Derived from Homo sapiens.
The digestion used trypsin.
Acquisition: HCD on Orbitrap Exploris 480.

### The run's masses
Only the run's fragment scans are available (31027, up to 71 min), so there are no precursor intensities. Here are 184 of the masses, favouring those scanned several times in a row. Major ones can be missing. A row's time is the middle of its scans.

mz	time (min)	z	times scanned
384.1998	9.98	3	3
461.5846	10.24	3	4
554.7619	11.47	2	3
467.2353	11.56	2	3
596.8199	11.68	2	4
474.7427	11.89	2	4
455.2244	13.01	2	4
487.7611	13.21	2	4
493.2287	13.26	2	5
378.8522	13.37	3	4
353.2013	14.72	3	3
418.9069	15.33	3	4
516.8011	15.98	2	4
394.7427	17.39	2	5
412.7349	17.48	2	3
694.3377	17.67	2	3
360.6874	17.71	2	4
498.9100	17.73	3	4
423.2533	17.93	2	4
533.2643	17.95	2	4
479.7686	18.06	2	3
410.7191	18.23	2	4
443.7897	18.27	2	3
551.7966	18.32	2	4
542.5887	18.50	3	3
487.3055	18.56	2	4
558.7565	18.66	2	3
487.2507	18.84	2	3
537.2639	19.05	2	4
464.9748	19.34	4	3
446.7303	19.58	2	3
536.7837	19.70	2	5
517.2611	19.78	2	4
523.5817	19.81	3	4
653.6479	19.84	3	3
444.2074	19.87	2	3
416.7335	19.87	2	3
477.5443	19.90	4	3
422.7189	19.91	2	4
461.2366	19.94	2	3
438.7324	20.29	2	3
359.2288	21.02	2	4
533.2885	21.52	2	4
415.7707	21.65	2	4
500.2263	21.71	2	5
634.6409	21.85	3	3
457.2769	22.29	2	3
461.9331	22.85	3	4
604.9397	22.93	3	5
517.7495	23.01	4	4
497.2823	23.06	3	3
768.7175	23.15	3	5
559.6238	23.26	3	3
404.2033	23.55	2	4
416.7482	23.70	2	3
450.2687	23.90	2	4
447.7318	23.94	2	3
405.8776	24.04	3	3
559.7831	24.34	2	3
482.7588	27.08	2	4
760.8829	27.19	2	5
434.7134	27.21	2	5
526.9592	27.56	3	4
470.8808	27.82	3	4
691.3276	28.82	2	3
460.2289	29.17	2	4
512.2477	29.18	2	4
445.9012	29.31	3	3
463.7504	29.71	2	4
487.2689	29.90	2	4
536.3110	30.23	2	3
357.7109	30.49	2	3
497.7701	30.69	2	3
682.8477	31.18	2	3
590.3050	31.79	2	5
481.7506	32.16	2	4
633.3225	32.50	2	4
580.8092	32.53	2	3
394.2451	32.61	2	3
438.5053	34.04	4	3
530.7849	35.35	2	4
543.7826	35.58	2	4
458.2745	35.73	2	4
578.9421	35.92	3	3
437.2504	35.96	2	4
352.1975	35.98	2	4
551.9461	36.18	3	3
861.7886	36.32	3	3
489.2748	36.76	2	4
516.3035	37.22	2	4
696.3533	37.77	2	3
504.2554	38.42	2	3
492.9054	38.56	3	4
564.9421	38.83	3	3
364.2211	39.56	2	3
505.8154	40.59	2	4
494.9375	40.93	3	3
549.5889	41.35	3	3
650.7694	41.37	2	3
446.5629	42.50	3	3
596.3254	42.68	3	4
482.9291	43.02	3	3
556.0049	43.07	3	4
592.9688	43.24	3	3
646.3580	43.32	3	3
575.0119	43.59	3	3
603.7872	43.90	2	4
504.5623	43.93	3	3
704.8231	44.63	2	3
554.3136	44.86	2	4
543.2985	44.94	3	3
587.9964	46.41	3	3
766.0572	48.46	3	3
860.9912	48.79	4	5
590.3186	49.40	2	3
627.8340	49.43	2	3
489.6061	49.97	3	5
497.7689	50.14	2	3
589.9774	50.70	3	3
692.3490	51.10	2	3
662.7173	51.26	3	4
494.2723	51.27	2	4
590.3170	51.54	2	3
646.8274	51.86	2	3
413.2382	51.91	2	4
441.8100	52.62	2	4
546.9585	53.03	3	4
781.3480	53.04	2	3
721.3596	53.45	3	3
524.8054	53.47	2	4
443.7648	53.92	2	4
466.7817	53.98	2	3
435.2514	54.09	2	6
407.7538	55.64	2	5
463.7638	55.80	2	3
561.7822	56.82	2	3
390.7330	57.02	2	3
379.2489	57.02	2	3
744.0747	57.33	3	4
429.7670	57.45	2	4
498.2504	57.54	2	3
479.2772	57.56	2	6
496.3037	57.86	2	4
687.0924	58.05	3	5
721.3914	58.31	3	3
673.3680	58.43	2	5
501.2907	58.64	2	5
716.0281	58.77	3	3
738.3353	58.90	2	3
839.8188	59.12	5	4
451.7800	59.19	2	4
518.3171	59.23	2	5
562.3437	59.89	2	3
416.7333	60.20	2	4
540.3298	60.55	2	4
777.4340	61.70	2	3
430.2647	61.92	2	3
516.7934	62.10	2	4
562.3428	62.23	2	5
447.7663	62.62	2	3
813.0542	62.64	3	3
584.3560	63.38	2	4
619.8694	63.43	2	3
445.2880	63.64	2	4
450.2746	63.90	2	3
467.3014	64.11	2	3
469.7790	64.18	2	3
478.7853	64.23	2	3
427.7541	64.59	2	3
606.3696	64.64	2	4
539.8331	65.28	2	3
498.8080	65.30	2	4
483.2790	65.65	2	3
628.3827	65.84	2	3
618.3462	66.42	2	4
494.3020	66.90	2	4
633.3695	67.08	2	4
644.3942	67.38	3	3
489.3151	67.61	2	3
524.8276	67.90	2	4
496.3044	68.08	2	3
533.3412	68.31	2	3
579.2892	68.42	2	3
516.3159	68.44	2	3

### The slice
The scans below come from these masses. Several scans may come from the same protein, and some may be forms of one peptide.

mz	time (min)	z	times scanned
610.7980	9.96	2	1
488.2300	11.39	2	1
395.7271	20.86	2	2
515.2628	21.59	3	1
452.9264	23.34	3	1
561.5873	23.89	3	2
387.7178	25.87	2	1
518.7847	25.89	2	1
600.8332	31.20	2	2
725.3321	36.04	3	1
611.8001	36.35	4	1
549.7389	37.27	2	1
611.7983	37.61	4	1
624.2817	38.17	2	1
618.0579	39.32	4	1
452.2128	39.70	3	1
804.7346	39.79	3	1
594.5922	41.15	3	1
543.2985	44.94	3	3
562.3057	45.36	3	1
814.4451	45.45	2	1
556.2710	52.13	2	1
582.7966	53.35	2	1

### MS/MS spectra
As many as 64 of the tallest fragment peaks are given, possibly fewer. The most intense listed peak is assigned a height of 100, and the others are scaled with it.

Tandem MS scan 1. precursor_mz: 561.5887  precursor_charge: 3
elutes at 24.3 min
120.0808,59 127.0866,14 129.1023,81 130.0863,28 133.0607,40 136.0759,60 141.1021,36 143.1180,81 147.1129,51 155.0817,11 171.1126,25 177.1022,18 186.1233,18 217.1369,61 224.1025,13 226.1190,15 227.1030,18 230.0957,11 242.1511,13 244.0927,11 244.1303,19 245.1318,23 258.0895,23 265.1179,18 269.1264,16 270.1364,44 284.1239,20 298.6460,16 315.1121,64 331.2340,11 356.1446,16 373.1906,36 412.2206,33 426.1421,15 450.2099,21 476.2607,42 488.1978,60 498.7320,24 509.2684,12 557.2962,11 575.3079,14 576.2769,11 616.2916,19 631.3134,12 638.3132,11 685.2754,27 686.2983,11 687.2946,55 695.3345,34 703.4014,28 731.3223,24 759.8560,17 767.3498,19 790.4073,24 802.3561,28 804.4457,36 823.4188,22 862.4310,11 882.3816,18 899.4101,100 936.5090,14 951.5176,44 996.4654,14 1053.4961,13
Plausible peptides:
#1 MLQPC[+57.0215]GPPADKPEEN	0.99
Peaks accounted for:
133.0607  y1
217.1369  a2
244.0927  y2-H2O
245.1318  b2
284.1239  int PAD
315.1121  int PC[+57.0215]G
356.1446  int PEE
373.1906  b3
412.2206  int PADK
450.2099  y8 2+
488.1978  y4
498.7320  y9 2+
509.2684  int PPADK
616.2916  y5
638.3132  int PADKPE
687.2946  b6
731.3223  y6
802.3561  y7
882.3816  y8-NH3
899.4101  y8
996.4654  y9
1053.4961  y10
Probable co-eluting peptide: GIFTKEDALK (2+, m/z 561.31): y1 147.1129, b2 171.1126, y3 331.2340, y6 703.4014, y7 804.4457, b8 862.4310, y8 951.5176

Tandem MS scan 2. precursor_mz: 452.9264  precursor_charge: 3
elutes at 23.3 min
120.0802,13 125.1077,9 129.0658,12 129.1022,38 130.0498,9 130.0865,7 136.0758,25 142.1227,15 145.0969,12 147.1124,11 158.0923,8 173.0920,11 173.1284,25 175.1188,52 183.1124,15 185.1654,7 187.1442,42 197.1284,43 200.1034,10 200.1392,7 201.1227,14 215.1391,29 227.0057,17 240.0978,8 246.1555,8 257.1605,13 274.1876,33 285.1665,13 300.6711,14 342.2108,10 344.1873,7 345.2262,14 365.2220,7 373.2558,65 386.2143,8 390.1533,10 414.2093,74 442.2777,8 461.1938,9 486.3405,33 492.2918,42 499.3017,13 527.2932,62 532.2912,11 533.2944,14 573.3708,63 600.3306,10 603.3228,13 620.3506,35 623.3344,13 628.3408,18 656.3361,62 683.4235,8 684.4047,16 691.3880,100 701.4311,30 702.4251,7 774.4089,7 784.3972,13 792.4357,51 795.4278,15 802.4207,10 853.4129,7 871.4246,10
Plausible peptides:
#1 RQELEQSLVVR	0.99
Peaks accounted for:
158.0923  y1-NH3
173.1284  int SL-CO
175.1188  y1
183.1124  int SL-H2O
201.1227  int SL
257.1605  y2-NH3
274.1876  y2
285.1665  b2
342.2108  y6-H2O 2+
373.2558  y3
386.2143  a3
414.2093  b3
486.3405  y4
499.3017  a4
527.2932  b4
573.3708  y5
628.3408  a5
656.3361  b5
683.4235  y6-H2O
684.4047  y6-NH3
701.4311  y6
784.3972  b6
853.4129  b7-H2O
871.4246  b7

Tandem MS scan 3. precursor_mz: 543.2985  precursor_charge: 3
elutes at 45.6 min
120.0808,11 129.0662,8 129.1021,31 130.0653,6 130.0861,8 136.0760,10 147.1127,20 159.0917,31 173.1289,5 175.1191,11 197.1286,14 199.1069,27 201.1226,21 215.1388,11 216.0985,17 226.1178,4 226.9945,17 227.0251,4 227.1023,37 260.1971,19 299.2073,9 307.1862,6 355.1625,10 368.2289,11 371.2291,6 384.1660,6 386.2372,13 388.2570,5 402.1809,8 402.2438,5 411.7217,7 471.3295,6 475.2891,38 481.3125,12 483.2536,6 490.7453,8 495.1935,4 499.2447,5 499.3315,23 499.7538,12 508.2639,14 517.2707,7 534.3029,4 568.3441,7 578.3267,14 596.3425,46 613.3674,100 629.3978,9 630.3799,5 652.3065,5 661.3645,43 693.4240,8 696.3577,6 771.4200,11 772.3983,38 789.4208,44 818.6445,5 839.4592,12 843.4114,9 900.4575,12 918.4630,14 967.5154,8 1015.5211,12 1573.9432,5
Plausible peptides:
#1 KGISLNPEQWSQLK	0.99
Peaks accounted for:
129.1021  y1-H2O
130.0861  y1-NH3
147.1127  y1
159.0917  Imm-W
173.1289  int IS-CO
199.1069  int PE-CO
201.1226  int IS
216.0985  int SQ
227.1023  int PE
260.1971  y2
299.2073  b3
307.1862  b6 2+
355.1625  int PEQ
368.2289  b4-H2O
371.2291  y3-NH3
386.2372  b4
388.2570  y3
411.7217  b8-NH3 2+
471.3295  a5
475.2891  y4
481.3125  b5-H2O
499.3315  b5
499.7538  y8-NH3 2+
508.2639  y8 2+
596.3425  b6-NH3
613.3674  b6
661.3645  y5
771.4200  y6-H2O
772.3983  y6-NH3
789.4208  y6
839.4592  b8
900.4575  y7-H2O
918.4630  y7
967.5154  b9
1015.5211  y8

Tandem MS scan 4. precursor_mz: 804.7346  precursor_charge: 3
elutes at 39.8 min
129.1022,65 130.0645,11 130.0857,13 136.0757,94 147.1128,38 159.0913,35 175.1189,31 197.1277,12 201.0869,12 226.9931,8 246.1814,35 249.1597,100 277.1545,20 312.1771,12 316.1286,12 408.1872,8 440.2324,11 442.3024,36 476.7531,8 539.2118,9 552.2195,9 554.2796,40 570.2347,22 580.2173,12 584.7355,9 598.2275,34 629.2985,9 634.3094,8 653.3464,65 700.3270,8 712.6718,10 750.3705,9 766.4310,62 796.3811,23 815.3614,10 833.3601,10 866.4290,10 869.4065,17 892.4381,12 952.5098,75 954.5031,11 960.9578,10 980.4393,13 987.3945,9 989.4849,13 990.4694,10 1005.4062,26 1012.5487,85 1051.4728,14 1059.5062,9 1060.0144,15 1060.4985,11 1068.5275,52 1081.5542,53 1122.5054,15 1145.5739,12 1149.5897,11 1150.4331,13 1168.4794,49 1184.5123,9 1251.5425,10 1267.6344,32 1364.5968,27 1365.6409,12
Plausible peptides:
#1 YIGTGHADTTKWEWLVNQHR	0.99
Peaks accounted for:
136.0757  Imm-Y
159.0913  Imm-W
175.1189  y1
249.1597  a2
277.1545  b2
312.1771  y2
316.1286  int WE
408.1872  b8 2+
440.2324  y3
476.7531  y7 2+
554.2796  y4
629.2985  b6
634.3094  y9 2+
653.3464  y5
766.4310  y6
815.3614  b8
892.4381  y14 2+
952.5098  y7
989.4849  y16 2+
1059.5062  y18-H2O 2+
1060.0144  y18-NH3 2+
1068.5275  y18 2+
1081.5542  y8
1145.5739  b11
1267.6344  y9
Probable co-eluting peptide: EAMEHPYFYPVVK (2+, m/z 805.40): y1 147.1128, b2 201.0869, y2 246.1814, y4 442.3024, b5 598.2275, b8 1005.4062, y8 1012.5487, b9 1168.4794, b11 1364.5968

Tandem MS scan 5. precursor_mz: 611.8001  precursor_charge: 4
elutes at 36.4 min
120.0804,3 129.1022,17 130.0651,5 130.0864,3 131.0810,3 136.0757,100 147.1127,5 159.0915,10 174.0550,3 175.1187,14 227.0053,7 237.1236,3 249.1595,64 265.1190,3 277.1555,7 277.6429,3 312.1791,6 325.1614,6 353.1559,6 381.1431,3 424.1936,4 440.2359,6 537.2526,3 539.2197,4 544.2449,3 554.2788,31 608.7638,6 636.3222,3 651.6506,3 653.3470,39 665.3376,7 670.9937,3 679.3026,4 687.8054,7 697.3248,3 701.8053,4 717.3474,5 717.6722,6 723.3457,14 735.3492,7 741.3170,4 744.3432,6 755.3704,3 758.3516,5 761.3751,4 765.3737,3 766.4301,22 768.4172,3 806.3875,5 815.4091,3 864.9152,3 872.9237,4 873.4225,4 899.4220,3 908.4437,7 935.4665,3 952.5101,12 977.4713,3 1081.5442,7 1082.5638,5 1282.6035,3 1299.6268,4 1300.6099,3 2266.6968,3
Relative to scan 4, this peptide measures about 31.99 Da heavier. Shared peaks include scan 4's y1, y2, y3, y4, y5, y6, y7 and y8. Shifted by that mass, divided by the ion's charge: scan 4's y9 to 1299.6268, y14 2+ to 908.4437.
Plausible peptides:
#1 YIGTGHADTTKW[+31.9898]EWLVNQHR	0.90
Peaks accounted for:
136.0757  Imm-Y
159.0915  Imm-W
175.1187  y1
249.1595  a2
277.1555  b2
277.6429  y4 2+
312.1791  y2
353.1559  int GTGH
440.2359  y3
537.2526  y4-NH3
554.2788  y4
636.3222  y5-NH3
651.6506  y15 3+
653.3470  y5
723.3457  y18 3+
766.4301  y6
815.4091  y12 2+
872.9237  y13 2+
873.4225  y13 2+ iso1
908.4437  y14 2+
952.5101  y7
1081.5442  y8
1282.6035  y9-NH3
1299.6268  y9

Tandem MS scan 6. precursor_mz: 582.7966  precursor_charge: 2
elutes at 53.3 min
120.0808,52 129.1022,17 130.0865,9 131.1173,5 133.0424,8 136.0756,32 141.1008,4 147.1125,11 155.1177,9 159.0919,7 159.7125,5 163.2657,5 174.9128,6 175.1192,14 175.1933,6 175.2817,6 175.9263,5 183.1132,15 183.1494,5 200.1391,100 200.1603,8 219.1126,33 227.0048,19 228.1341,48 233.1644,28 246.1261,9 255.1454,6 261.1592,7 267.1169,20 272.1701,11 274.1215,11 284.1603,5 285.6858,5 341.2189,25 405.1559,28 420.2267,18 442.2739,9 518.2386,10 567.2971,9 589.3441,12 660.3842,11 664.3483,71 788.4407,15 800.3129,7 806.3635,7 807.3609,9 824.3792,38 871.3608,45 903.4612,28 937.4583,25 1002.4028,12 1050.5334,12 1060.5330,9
Plausible peptides:
#1 NLLC[+57.0215]PFC[+57.0215]LK	0.99
Peaks accounted for:
120.0808  Imm-F
129.1022  y1-H2O
130.0865  y1-NH3
133.0424  Imm-C(cam)
147.1125  y1
200.1391  a2
228.1341  b2
246.1261  int LC[+57.0215]-CO
274.1215  int LC[+57.0215]
341.2189  b3
405.1559  int C[+57.0215]PF
420.2267  y3
518.2386  int LC[+57.0215]PF
567.2971  y4
664.3483  y5
807.3609  y6-NH3
824.3792  y6
937.4583  y7
Probable co-eluting peptide: LFDQAFGLPR (2+, m/z 582.31): y1 175.1192, b2 261.1592, y2 272.1701, y4 442.2739, y5 589.3441, y6 660.3842, y7 788.4407, y8 903.4612, y9 1050.5334

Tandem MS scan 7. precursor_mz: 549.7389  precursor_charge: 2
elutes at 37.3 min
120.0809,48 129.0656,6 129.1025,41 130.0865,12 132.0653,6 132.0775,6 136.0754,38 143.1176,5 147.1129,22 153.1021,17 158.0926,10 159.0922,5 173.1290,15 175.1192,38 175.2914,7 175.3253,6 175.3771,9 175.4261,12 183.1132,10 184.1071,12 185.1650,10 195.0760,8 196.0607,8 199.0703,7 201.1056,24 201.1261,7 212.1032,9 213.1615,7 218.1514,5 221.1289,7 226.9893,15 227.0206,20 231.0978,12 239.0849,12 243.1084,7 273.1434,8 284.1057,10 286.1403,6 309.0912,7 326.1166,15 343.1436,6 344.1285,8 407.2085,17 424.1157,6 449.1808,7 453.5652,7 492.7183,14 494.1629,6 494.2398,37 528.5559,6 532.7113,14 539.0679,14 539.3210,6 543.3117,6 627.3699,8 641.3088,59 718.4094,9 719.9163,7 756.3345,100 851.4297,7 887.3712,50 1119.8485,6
Plausible peptides:
#1 NPMDFSTMR	0.99
Peaks accounted for:
120.0809  Imm-F
158.0926  y1-NH3
175.1192  y1
184.1071  a2
195.0760  b2-NH3
212.1032  b2
326.1166  b3-NH3
343.1436  b3
344.1285  int PMD
407.2085  y3
492.7183  y8 2+
494.2398  y4
641.3088  y5
756.3345  y6
887.3712  y7

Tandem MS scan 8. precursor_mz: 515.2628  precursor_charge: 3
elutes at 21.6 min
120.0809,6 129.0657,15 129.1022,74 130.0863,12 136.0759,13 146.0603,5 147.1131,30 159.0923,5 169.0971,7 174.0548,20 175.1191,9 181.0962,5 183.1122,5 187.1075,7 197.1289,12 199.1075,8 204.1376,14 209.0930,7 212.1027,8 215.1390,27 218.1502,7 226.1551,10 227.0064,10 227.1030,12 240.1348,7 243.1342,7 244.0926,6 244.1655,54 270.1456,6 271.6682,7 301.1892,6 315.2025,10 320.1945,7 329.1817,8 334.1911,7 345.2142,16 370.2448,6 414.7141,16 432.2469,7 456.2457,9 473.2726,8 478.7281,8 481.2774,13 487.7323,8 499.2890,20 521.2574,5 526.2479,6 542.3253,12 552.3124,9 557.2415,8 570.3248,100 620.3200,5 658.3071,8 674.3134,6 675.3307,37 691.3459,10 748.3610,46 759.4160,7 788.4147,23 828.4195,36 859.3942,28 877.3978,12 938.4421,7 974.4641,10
Plausible peptides:
#1 AGLKEAPEGW[+31.9898]QTPK	0.90
Peaks accounted for:
129.0657  b2
129.1022  y1-H2O
130.0863  y1-NH3
147.1131  y1
159.0923  Imm-W
169.0971  int AP
181.0962  int TP-H2O
199.1075  int TP
209.0930  int PE-H2O
226.1551  y2-H2O
227.1030  int PE
244.1655  y2
329.1817  int KEA
334.1911  b7 2+
345.2142  y3
370.2448  b4
456.2457  y4-NH3
473.2726  y4
478.7281  y8-H2O 2+
481.2774  b5-H2O
487.7323  y8 2+
499.2890  b5
552.3124  b6-H2O
570.3248  b6
674.3134  y5-NH3
691.3459  y5
748.3610  y6
859.3942  y7-H2O
877.3978  y7
974.4641  y8

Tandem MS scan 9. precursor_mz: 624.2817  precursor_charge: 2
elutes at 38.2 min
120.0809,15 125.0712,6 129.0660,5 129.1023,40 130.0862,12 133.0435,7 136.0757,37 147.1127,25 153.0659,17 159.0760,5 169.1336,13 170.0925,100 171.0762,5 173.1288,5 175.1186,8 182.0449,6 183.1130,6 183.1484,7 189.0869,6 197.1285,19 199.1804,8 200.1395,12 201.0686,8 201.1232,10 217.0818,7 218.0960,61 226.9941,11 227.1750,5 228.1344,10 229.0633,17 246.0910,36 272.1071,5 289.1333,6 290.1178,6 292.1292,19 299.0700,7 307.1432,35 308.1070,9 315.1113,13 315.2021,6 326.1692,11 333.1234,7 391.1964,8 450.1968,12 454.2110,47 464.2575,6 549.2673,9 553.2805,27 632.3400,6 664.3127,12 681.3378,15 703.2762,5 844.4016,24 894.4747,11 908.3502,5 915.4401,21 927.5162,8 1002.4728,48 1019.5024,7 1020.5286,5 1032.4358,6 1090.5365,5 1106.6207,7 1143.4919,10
Plausible peptides:
#1 NMSAYQVFC[+57.0215]K	0.99
Peaks accounted for:
120.0809  Imm-F
129.1023  y1-H2O
130.0862  y1-NH3
133.0435  Imm-C(cam)
136.0757  Imm-Y
147.1127  y1
159.0760  int SA
200.1395  int QV-CO
218.0960  a2
228.1344  int QV
229.0633  b2-NH3
246.0910  b2
289.1333  y2-H2O
290.1178  y2-NH3
292.1292  int YQ
307.1432  y2
308.1070  int FC[+57.0215]
315.1113  b3-H2O
333.1234  b3
391.1964  int YQV
450.1968  int SAYQ
454.2110  y3
553.2805  y4
664.3127  y5-NH3
681.3378  y5
844.4016  y6
915.4401  y7
1002.4728  y8

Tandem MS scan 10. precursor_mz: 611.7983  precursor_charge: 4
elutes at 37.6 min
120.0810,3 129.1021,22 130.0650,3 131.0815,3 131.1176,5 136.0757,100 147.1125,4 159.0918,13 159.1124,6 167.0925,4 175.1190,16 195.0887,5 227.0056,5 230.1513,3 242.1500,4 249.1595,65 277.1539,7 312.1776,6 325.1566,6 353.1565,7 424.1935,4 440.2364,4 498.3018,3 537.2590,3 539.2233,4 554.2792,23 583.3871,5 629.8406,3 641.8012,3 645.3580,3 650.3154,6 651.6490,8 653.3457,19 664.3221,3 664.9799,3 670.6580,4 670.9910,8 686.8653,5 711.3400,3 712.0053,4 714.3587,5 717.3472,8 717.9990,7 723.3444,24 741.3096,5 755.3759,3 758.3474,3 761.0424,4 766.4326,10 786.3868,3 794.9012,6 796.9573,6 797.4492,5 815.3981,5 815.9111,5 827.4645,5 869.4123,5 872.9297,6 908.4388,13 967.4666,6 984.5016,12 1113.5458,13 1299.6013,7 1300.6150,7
Same precursor as scan 5. A modification may sit on another residue here, which would move the fragments between the two sites. Recurring here: scan 5's y3, y4, y5, y6, y13 2+, y14 2+, y15 3+ and y18 3+.
Plausible peptides:
#1 YIGTGHADTTKWEW[+31.9898]LVNQHR	0.90
Peaks accounted for:
136.0757  Imm-Y
159.0918  Imm-W
167.0925  int GH-CO
175.1190  y1
195.0887  int GH
230.1513  int TK
249.1595  a2
277.1539  b2
312.1776  y2
353.1565  int GTGH
440.2364  y3
554.2792  y4
641.8012  y9-NH3 2+
650.3154  y9 2+
651.6490  y15 3+
653.3457  y5
670.6580  y16 3+
670.9910  y16 3+ iso1
714.3587  y10 2+
723.3444  y18 3+
761.0424  y19 3+
766.4326  y6
815.3981  p 3+
872.9297  y13 2+
908.4388  y14 2+
967.4666  y7-NH3
984.5016  y7
1113.5458  y8

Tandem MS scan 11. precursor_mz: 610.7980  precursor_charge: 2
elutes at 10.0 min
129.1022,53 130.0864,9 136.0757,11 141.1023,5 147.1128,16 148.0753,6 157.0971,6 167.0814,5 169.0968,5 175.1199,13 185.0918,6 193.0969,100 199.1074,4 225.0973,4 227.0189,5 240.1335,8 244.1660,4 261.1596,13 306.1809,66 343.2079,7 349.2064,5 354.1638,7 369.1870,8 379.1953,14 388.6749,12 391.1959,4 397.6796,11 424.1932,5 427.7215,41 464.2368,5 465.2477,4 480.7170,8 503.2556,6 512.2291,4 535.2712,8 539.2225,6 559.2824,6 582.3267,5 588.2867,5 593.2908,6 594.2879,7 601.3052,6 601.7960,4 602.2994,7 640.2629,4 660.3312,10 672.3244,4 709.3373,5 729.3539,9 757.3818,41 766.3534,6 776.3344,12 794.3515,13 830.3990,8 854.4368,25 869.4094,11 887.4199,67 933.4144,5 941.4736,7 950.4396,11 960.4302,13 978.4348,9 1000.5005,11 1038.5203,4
Plausible peptides:
#1 [+57.0215]-YIGTGHADTTK	0.85
Peaks accounted for:
129.1022  y1-H2O
130.0864  y1-NH3
136.0757  Imm-Y
147.1128  y1
193.0969  a1
306.1809  a2
349.2064  y3
391.1959  b3
464.2368  y4
535.2712  y5
601.7960  p-H2O 2+
672.3244  y6
729.3539  y7
830.3990  y8
869.4094  y9-H2O
887.4199  y9
1000.5005  y10

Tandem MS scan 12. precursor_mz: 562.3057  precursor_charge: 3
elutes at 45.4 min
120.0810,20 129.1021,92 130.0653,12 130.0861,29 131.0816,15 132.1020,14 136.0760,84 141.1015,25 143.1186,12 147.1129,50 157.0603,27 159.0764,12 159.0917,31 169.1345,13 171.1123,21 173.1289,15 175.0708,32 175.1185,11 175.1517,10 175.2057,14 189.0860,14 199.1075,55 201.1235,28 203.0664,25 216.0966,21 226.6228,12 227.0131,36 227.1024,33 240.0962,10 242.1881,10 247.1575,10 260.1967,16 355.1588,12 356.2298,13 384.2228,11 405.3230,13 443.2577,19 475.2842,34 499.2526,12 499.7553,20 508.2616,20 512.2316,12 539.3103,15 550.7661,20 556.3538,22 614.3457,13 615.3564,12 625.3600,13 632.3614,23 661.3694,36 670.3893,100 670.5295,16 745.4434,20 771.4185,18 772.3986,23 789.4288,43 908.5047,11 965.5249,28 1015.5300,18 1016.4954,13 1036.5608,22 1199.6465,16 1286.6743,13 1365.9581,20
Against scan 3, this peptide measures about 57.02 Da heavier. The peaks in common include scan 3's y1, y2, y4, y5, y6, y8 and y8 2+. Moved by the same mass: scan 3's b3 to 356.2298, b4 to 443.2577, b5 to 556.3538, b6 to 670.3893.
Plausible peptides:
#1 [+57.0215]-KGISLNPEQWSQLK	0.50
#2 K[+57.0215]GISLNPEQWSQLK	0.20
These differ only in where the modification sits.
Peaks accounted for (top candidate):
129.1021  y1-H2O
130.0861  y1-NH3
147.1129  y1
159.0917  Imm-W
242.1881  y2-H2O
260.1967  y2
355.1588  int PEQ
356.2298  b3
384.2228  b7 2+
443.2577  b4
475.2842  y4
499.2526  y8-H2O 2+
499.7553  y8-NH3 2+
508.2616  y8 2+
539.3103  b5-NH3
556.3538  b5
661.3694  y5
670.3893  b6
771.4185  y6-H2O
772.3986  y6-NH3
789.4288  y6
1015.5300  y8

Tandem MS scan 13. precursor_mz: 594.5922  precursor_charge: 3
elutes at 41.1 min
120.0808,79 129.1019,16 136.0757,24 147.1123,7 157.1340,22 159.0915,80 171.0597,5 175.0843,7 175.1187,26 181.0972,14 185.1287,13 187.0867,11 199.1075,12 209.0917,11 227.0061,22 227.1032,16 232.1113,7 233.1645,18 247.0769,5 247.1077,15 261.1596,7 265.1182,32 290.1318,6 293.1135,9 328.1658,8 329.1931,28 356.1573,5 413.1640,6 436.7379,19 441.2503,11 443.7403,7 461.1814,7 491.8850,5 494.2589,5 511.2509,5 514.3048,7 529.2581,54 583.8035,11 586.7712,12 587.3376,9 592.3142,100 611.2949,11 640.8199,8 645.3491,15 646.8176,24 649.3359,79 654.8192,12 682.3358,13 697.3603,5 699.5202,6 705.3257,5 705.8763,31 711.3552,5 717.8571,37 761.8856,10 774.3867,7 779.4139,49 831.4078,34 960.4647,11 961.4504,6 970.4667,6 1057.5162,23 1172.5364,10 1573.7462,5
Plausible peptides:
#1 EYWMDPEGEMK[+57.0215]PGR	0.75
Peaks accounted for:
136.0757  Imm-Y
159.0915  Imm-W
175.1187  y1
265.1182  a2
293.1135  b2
329.1931  y3
413.1640  int PEGE
461.1814  b3-H2O
514.3048  y4
529.2581  y9 2+
586.7712  y10 2+
645.3491  y5
774.3867  y6
831.4078  y7
960.4647  y8
1057.5162  y9
1172.5364  y10

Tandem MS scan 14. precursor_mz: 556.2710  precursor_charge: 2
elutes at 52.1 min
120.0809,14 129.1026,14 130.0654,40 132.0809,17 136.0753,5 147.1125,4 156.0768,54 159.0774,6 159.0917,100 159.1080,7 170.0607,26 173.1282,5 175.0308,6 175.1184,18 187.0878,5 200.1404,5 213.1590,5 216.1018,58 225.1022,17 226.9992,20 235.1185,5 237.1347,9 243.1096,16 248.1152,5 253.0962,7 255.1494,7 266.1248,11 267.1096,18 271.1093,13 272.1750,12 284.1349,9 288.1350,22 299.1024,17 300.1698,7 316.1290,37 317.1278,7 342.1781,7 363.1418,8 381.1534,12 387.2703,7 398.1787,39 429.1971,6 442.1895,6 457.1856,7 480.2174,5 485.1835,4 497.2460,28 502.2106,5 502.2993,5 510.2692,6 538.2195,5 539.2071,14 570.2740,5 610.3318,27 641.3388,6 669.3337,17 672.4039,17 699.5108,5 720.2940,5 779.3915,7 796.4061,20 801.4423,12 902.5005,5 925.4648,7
Plausible peptides:
#1 WEWLVNQH	0.99
Peaks accounted for:
156.0768  y1
159.0917  Imm-W
213.1590  int LV
243.1096  int NQ
266.1248  y2-H2O
267.1096  y2-NH3
272.1750  int WL-CO
284.1349  y2
288.1350  a2
300.1698  int WL
316.1290  b2
342.1781  int VNQ
381.1534  y3-NH3
398.1787  y3
480.2174  y4-NH3
497.2460  y4
502.2106  b3
610.3318  y5
779.3915  y6-NH3
796.4061  y6

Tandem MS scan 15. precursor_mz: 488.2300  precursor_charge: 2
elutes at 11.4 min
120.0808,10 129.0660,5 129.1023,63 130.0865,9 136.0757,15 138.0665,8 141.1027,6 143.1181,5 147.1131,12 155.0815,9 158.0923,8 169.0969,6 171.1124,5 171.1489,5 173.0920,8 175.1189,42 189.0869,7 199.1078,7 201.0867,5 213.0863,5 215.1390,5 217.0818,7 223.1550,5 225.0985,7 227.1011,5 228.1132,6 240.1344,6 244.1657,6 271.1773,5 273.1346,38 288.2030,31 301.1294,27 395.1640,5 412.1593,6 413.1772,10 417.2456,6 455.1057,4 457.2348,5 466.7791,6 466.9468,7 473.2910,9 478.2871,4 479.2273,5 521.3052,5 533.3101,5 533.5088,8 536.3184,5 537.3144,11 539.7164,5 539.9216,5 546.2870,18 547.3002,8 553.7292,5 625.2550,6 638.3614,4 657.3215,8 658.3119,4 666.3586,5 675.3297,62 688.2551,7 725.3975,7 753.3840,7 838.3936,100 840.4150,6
Plausible peptides:
#1 HYEEELR	0.99
Peaks accounted for:
136.0757  Imm-Y
158.0923  y1-NH3
175.1189  y1
271.1773  y2-NH3
273.1346  a2
288.2030  y2
301.1294  b2
412.1593  b3-H2O
417.2456  y3
479.2273  p-H2O 2+
546.2870  y4
657.3215  y5-H2O
675.3297  y5
688.2551  b5
838.3936  y6

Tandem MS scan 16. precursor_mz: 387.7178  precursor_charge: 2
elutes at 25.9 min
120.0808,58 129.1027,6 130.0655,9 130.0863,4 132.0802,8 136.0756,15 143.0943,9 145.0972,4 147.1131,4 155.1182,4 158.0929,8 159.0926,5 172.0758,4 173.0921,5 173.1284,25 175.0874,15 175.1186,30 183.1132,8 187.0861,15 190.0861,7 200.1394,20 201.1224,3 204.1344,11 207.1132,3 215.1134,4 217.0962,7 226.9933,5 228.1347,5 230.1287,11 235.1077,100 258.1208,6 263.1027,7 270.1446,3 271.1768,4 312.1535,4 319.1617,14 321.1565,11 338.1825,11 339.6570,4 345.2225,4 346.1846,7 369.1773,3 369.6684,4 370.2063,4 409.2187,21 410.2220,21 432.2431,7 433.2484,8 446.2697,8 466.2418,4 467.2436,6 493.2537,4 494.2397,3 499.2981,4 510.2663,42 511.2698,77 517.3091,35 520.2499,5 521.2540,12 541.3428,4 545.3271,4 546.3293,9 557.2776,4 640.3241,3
Plausible peptides:
#1 AWATIGR	0.90
Peaks accounted for:
158.0929  y1-NH3
159.0926  Imm-W
175.1186  y1
215.1134  y2-NH3
230.1287  a2
258.1208  b2
345.2225  y3
446.2697  y4
499.2981  y5-H2O
517.3091  y5

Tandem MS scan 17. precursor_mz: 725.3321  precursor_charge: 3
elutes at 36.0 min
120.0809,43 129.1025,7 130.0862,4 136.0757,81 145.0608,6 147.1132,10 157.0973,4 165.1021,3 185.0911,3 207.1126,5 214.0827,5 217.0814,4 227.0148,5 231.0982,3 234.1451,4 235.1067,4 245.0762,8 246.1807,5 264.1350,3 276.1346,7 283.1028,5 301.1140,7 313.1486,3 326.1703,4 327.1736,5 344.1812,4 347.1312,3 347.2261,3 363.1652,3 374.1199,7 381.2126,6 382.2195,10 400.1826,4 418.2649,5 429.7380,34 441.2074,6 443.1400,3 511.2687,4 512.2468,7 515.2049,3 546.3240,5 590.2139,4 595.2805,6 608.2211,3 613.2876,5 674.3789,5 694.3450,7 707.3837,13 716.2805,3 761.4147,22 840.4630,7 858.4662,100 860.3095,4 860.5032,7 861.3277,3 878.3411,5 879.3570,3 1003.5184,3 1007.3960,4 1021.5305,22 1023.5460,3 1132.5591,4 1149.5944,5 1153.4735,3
Plausible peptides:
#1 GSSSVDEESFQYPSQQATVK	0.99
Peaks accounted for:
120.0809  Imm-F
129.1025  y1-H2O
130.0862  y1-NH3
136.0757  Imm-Y
145.0608  b2
147.1132  y1
157.0973  int PS-CO
185.0911  int PS
207.1126  int SF-CO
214.0827  b3-H2O
217.0814  int ES
235.1067  int SF
245.0762  int DE
246.1807  y2
276.1346  int FQ
301.1140  b4-H2O
313.1486  int PSQ
347.2261  y3
363.1652  int SFQ
374.1199  int DEE
381.2126  y7 2+
400.1826  b5-H2O
418.2649  y4
429.7380  y8 2+
441.2074  int PSQQ
511.2687  y9 2+
512.2468  int PSQQA
515.2049  b6-H2O
546.3240  y5
674.3789  y6
761.4147  y7
840.4630  y8-H2O
858.4662  y8
878.3411  b9
1003.5184  y9-H2O
1007.3960  b10-H2O
1021.5305  y9
1132.5591  y10-NH3
1149.5944  y10
1153.4735  b11

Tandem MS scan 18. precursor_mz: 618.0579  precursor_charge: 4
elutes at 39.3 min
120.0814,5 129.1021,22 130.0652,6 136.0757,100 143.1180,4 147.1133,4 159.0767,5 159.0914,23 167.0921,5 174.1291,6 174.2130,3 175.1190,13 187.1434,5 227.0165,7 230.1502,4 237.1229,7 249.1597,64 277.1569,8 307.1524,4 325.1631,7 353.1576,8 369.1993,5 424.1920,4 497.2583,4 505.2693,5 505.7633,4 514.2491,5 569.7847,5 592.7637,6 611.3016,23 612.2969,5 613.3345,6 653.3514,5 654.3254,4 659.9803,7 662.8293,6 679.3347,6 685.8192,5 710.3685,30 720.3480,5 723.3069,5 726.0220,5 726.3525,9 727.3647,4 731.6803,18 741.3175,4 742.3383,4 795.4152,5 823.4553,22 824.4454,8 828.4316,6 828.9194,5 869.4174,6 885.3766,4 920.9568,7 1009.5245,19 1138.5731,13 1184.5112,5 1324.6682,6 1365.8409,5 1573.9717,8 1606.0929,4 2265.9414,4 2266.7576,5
Relative to scan 4, the neutral mass is about 57.02 Da heavier. Recurring here: that scan's b2 and y1. Moved by the same mass: scan 4's y2 to 369.1993, y3 to 497.2583, y4 to 611.3016, y5 to 710.3685, y6 to 823.4553.
Plausible peptides:
#1 YIGTGHADTTKWEWLVNQH[+57.0215]R	0.90
Peaks accounted for:
136.0757  Imm-Y
159.0767  int GT
159.0914  Imm-W
175.1190  y1
230.1502  int TK
249.1597  a2
277.1569  b2
353.1576  int GTGH
369.1993  y2
497.2583  y3
505.2693  y7 2+
569.7847  y8 2+
611.3016  y4
654.3254  y9-NH3 2+
662.8293  y9 2+
710.3685  y5
823.4553  y6
920.9568  y14 2+
1009.5245  y7
1138.5731  y8
1324.6682  y9

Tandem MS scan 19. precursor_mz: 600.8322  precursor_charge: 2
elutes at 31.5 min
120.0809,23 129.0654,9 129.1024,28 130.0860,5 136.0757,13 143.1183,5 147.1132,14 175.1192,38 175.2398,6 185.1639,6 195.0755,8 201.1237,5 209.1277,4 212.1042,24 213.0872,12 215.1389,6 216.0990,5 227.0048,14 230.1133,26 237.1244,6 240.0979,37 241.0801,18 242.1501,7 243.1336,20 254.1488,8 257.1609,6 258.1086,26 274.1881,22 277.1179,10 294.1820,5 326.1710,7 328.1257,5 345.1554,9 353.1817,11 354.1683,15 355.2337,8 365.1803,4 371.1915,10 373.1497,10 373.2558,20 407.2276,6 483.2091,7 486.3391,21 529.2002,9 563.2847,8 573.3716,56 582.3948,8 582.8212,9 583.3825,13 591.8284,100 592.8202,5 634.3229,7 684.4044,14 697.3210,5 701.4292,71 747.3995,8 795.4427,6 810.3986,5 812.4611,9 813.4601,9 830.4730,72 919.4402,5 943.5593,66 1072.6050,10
Compared with scan 2, the neutral mass is about 156.11 Da lighter. Recurring here: that scan's y1, y2, y3, y4, y5 and y6. Shifted by that mass: that scan's b3 to 258.1086 (b2 here), b4 to 371.1915 (b3 here).
Plausible peptides:
#1 QELEQSLVVR	0.99
Peaks accounted for:
175.1192  y1
201.1237  int SL
215.1389  int EL-CO
216.0990  int QS
230.1133  a2
240.0979  b2-H2O
241.0801  b2-NH3
243.1336  int EL
257.1609  y2-NH3
258.1086  b2
274.1881  y2
353.1817  b3-H2O
354.1683  b3-NH3
371.1915  b3
373.2558  y3
407.2276  y7-NH3 2+
483.2091  b4-NH3
486.3391  y4
573.3716  y5
591.8284  p-H2O 2+
684.4044  y6-NH3
697.3210  b6-H2O
701.4292  y6
810.3986  b7-H2O
812.4611  y7-H2O
813.4601  y7-H2O iso1
830.4730  y7
943.5593  y8
1072.6050  y9

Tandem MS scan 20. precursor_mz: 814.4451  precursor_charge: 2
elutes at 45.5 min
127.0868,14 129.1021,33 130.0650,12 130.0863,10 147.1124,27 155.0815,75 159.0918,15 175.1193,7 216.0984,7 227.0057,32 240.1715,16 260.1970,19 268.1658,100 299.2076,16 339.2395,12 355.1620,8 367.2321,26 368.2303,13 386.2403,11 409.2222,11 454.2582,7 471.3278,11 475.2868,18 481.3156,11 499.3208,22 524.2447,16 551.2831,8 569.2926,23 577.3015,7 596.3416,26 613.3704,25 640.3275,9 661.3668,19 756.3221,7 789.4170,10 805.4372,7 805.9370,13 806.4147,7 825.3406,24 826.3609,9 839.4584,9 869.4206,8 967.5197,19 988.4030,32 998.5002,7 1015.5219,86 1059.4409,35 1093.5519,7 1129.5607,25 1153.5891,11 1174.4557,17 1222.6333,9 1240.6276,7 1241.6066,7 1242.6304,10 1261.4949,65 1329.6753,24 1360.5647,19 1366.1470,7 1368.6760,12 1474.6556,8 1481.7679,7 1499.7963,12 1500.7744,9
The same neutral mass as scan 3, at another charge and at about the same time. The peaks in common include that scan's b8, b9, y1, y2, y4, y5, y6 and y8.
Plausible peptides:
#1 KGISLNPEQWSQLK	0.99
Peaks accounted for:
129.1021  y1-H2O
130.0863  y1-NH3
147.1124  y1
159.0918  Imm-W
216.0984  int SQ
260.1970  y2
299.2076  b3
355.1620  int PEQ
368.2303  b4-H2O
386.2403  b4
471.3278  a5
475.2868  y4
481.3156  b5-H2O
499.3208  b5
577.3015  b10 2+
596.3416  b6-NH3
613.3704  b6
661.3668  y5
789.4170  y6
805.4372  p-H2O 2+
805.9370  p-NH3 2+
839.4584  b8
967.5197  b9
998.5002  y8-NH3
1015.5219  y8
1129.5607  y9
1153.5891  b10
1222.6333  b11-H2O
1240.6276  b11
1242.6304  y10
1329.6753  y11
1368.6760  b12
1481.7679  b13
1499.7963  y13

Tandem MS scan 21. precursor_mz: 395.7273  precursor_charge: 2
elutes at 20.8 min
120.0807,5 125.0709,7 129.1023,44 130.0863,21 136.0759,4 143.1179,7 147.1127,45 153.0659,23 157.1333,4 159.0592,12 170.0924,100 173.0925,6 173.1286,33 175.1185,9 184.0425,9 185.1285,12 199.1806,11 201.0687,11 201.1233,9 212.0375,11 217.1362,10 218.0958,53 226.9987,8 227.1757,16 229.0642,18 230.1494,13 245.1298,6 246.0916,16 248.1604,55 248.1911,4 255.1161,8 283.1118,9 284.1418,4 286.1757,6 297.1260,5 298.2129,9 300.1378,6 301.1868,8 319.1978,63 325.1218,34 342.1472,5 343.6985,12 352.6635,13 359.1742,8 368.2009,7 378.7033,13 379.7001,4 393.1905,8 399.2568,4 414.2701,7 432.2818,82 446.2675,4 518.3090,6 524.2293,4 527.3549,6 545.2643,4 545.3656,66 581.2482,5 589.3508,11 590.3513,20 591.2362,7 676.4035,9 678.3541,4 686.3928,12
Plausible peptides:
#1 NMLLATK	0.99
Peaks accounted for:
129.1023  y1-H2O
130.0863  y1-NH3
147.1127  y1
157.1333  int LA-CO
173.0925  int AT
185.1285  int LA
199.1806  int LL-CO
217.1362  int ML-CO
218.0958  a2
227.1757  int LL
229.0642  b2-NH3
230.1494  y2-H2O
245.1298  int ML
246.0916  b2
248.1604  y2
286.1757  int LAT
298.2129  int LLA
301.1868  y3-H2O
319.1978  y3
342.1472  b3-NH3
359.1742  b3
399.2568  int LLAT
414.2701  y4-H2O
432.2818  y4
527.3549  y5-H2O
545.3656  y5
676.4035  y6

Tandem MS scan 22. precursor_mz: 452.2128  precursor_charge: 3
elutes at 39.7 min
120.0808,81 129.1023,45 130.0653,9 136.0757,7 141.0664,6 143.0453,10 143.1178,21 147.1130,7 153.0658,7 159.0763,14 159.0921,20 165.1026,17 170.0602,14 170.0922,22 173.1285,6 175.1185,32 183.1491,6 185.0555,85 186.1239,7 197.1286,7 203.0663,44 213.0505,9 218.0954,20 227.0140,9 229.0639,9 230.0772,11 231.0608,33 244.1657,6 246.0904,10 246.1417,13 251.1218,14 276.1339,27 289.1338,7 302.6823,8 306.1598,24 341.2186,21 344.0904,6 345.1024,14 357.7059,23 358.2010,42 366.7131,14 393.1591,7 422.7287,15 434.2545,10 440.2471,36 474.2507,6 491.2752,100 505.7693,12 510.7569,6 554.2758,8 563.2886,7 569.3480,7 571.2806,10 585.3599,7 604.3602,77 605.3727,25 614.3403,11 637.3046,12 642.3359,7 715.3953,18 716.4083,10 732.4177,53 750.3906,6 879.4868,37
Plausible peptides:
#1 DDNMFQIGKMR	0.99
Peaks accounted for:
120.0808  Imm-F
175.1185  y1
186.1239  int GK
203.0663  a2
213.0505  b2-H2O
218.0954  int NM-CO
230.0772  int DN
231.0608  b2
246.0904  int NM
246.1417  y4 2+
276.1339  int FQ
289.1338  y2-NH3
302.6823  y5 2+
306.1598  y2
345.1024  b3
358.2010  y6-NH3 2+
366.7131  y6 2+
393.1591  int NMF
434.2545  y3
440.2471  y7 2+
474.2507  y4-NH3
491.2752  y4
505.7693  y8 2+
554.2758  y9-NH3 2+
604.3602  y5
715.3953  y6-NH3
732.4177  y6
879.4868  y7

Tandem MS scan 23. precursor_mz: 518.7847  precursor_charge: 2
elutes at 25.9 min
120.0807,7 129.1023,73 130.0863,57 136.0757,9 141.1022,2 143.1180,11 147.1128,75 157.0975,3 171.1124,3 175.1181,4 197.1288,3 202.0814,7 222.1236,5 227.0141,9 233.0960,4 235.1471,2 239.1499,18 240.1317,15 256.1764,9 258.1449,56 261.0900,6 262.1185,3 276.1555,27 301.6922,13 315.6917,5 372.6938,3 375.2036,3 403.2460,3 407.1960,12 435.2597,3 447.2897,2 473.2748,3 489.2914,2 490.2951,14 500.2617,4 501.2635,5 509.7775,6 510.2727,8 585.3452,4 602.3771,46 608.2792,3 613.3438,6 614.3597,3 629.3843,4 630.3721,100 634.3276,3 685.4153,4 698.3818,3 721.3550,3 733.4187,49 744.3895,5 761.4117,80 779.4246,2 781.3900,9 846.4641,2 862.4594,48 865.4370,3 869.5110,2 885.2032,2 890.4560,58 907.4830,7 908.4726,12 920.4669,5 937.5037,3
Plausible peptides:
#1 VRFNLMEK	0.99
Peaks accounted for:
120.0807  Imm-F
129.1023  y1-H2O
130.0863  y1-NH3
147.1128  y1
233.0960  int ME-CO
239.1499  b2-NH3
256.1764  b2
258.1449  y2-H2O
261.0900  int ME
262.1185  int FN
276.1555  y2
315.6917  b5 2+
372.6938  b6-NH3 2+
375.2036  int FNL
403.2460  b3
407.1960  y3
500.2617  b4-NH3
509.7775  p-H2O 2+
510.2727  p-NH3 2+
602.3771  a5
613.3438  b5-NH3
630.3721  b5
634.3276  y5
733.4187  a6
744.3895  b6-NH3
761.4117  b6
781.3900  y6
862.4594  a7
890.4560  b7
920.4669  y7-NH3

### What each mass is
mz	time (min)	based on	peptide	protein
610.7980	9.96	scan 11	[+57.0215]-YIGTGHADTTK	SF3B5
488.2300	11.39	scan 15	HYEEELR	TONSL
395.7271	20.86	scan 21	NMLLATK	TFAP2A (or a close relative)
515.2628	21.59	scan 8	AGLKEAPEGW[+31.9898]QTPK	AURKAIP1
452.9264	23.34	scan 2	RQELEQSLVVR	SMARCD3
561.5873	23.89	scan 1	MLQPC[+57.0215]GPPADKPEEN	SF3B5
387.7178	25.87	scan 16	AWATIGR	TONSL
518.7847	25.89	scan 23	VRFNLMEK	SF3B5
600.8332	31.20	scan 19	QELEQSLVVR	SMARCD3
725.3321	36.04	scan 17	GSSSVDEESFQYPSQQATVK	HMGXB4
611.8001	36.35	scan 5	YIGTGHADTTKW[+31.9898]EWLVNQHR	SF3B5
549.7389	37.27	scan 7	NPMDFSTMR	BAZ2A
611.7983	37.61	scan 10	YIGTGHADTTKWEW[+31.9898]LVNQHR	SF3B5
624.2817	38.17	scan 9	NMSAYQVFC[+57.0215]K	HMGXB4
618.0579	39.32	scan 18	YIGTGHADTTKWEWLVNQH[+57.0215]R	SF3B5
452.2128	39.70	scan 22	DDNMFQIGKMR	SUB1
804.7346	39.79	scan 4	YIGTGHADTTKWEWLVNQHR	SF3B5
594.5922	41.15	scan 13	EYWMDPEGEMK[+57.0215]PGR (uncertain)	SUB1, if the peptide is right
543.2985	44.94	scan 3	KGISLNPEQWSQLK	SUB1
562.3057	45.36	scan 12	[+57.0215]-KGISLNPEQWSQLK (uncertain)	SUB1, if the peptide is right
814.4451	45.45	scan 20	KGISLNPEQWSQLK	SUB1
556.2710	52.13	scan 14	WEWLVNQH	SF3B5
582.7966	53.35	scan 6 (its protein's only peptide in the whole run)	NLLC[+57.0215]PFC[+57.0215]LK	ZNF280B (or a close relative) (rests on one peptide)

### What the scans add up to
- Scans 1, 4, 5, 10, 11, 14, 18 and 23: 5 peptides of Splicing factor 3B subunit 5 (SF3B5, Q9BWJ5). These scans cover residues 18-37 and 64-86 of its 86 residues.
- Scans 2 and 19: 2 peptides of SWI/SNF-related matrix-associated actin-dependent regulator of chromatin subfamily D member 3 (SMARCD3, Q6STE5). These scans cover residues 471-481 of its 483 residues.
- Scans 3, 20 and 22: 2 peptides of Activated RNA polymerase II transcriptional coactivator p15 (SUB1, P53999). These scans cover residues 60-70 and 101-114 of its 127 residues. Scans 12 and 13 may belong here too.
- Scans 9 and 17: 2 peptides of HMG domain-containing protein 4 (HMGXB4, Q9UGU5). These scans cover residues 202-221 and 410-419 of its 601 residues.
- Scans 15 and 16: 2 peptides of Tonsoku-like protein (TONSL, Q96HA7). These scans cover residues 109-115 and 374-380 of its 1378 residues.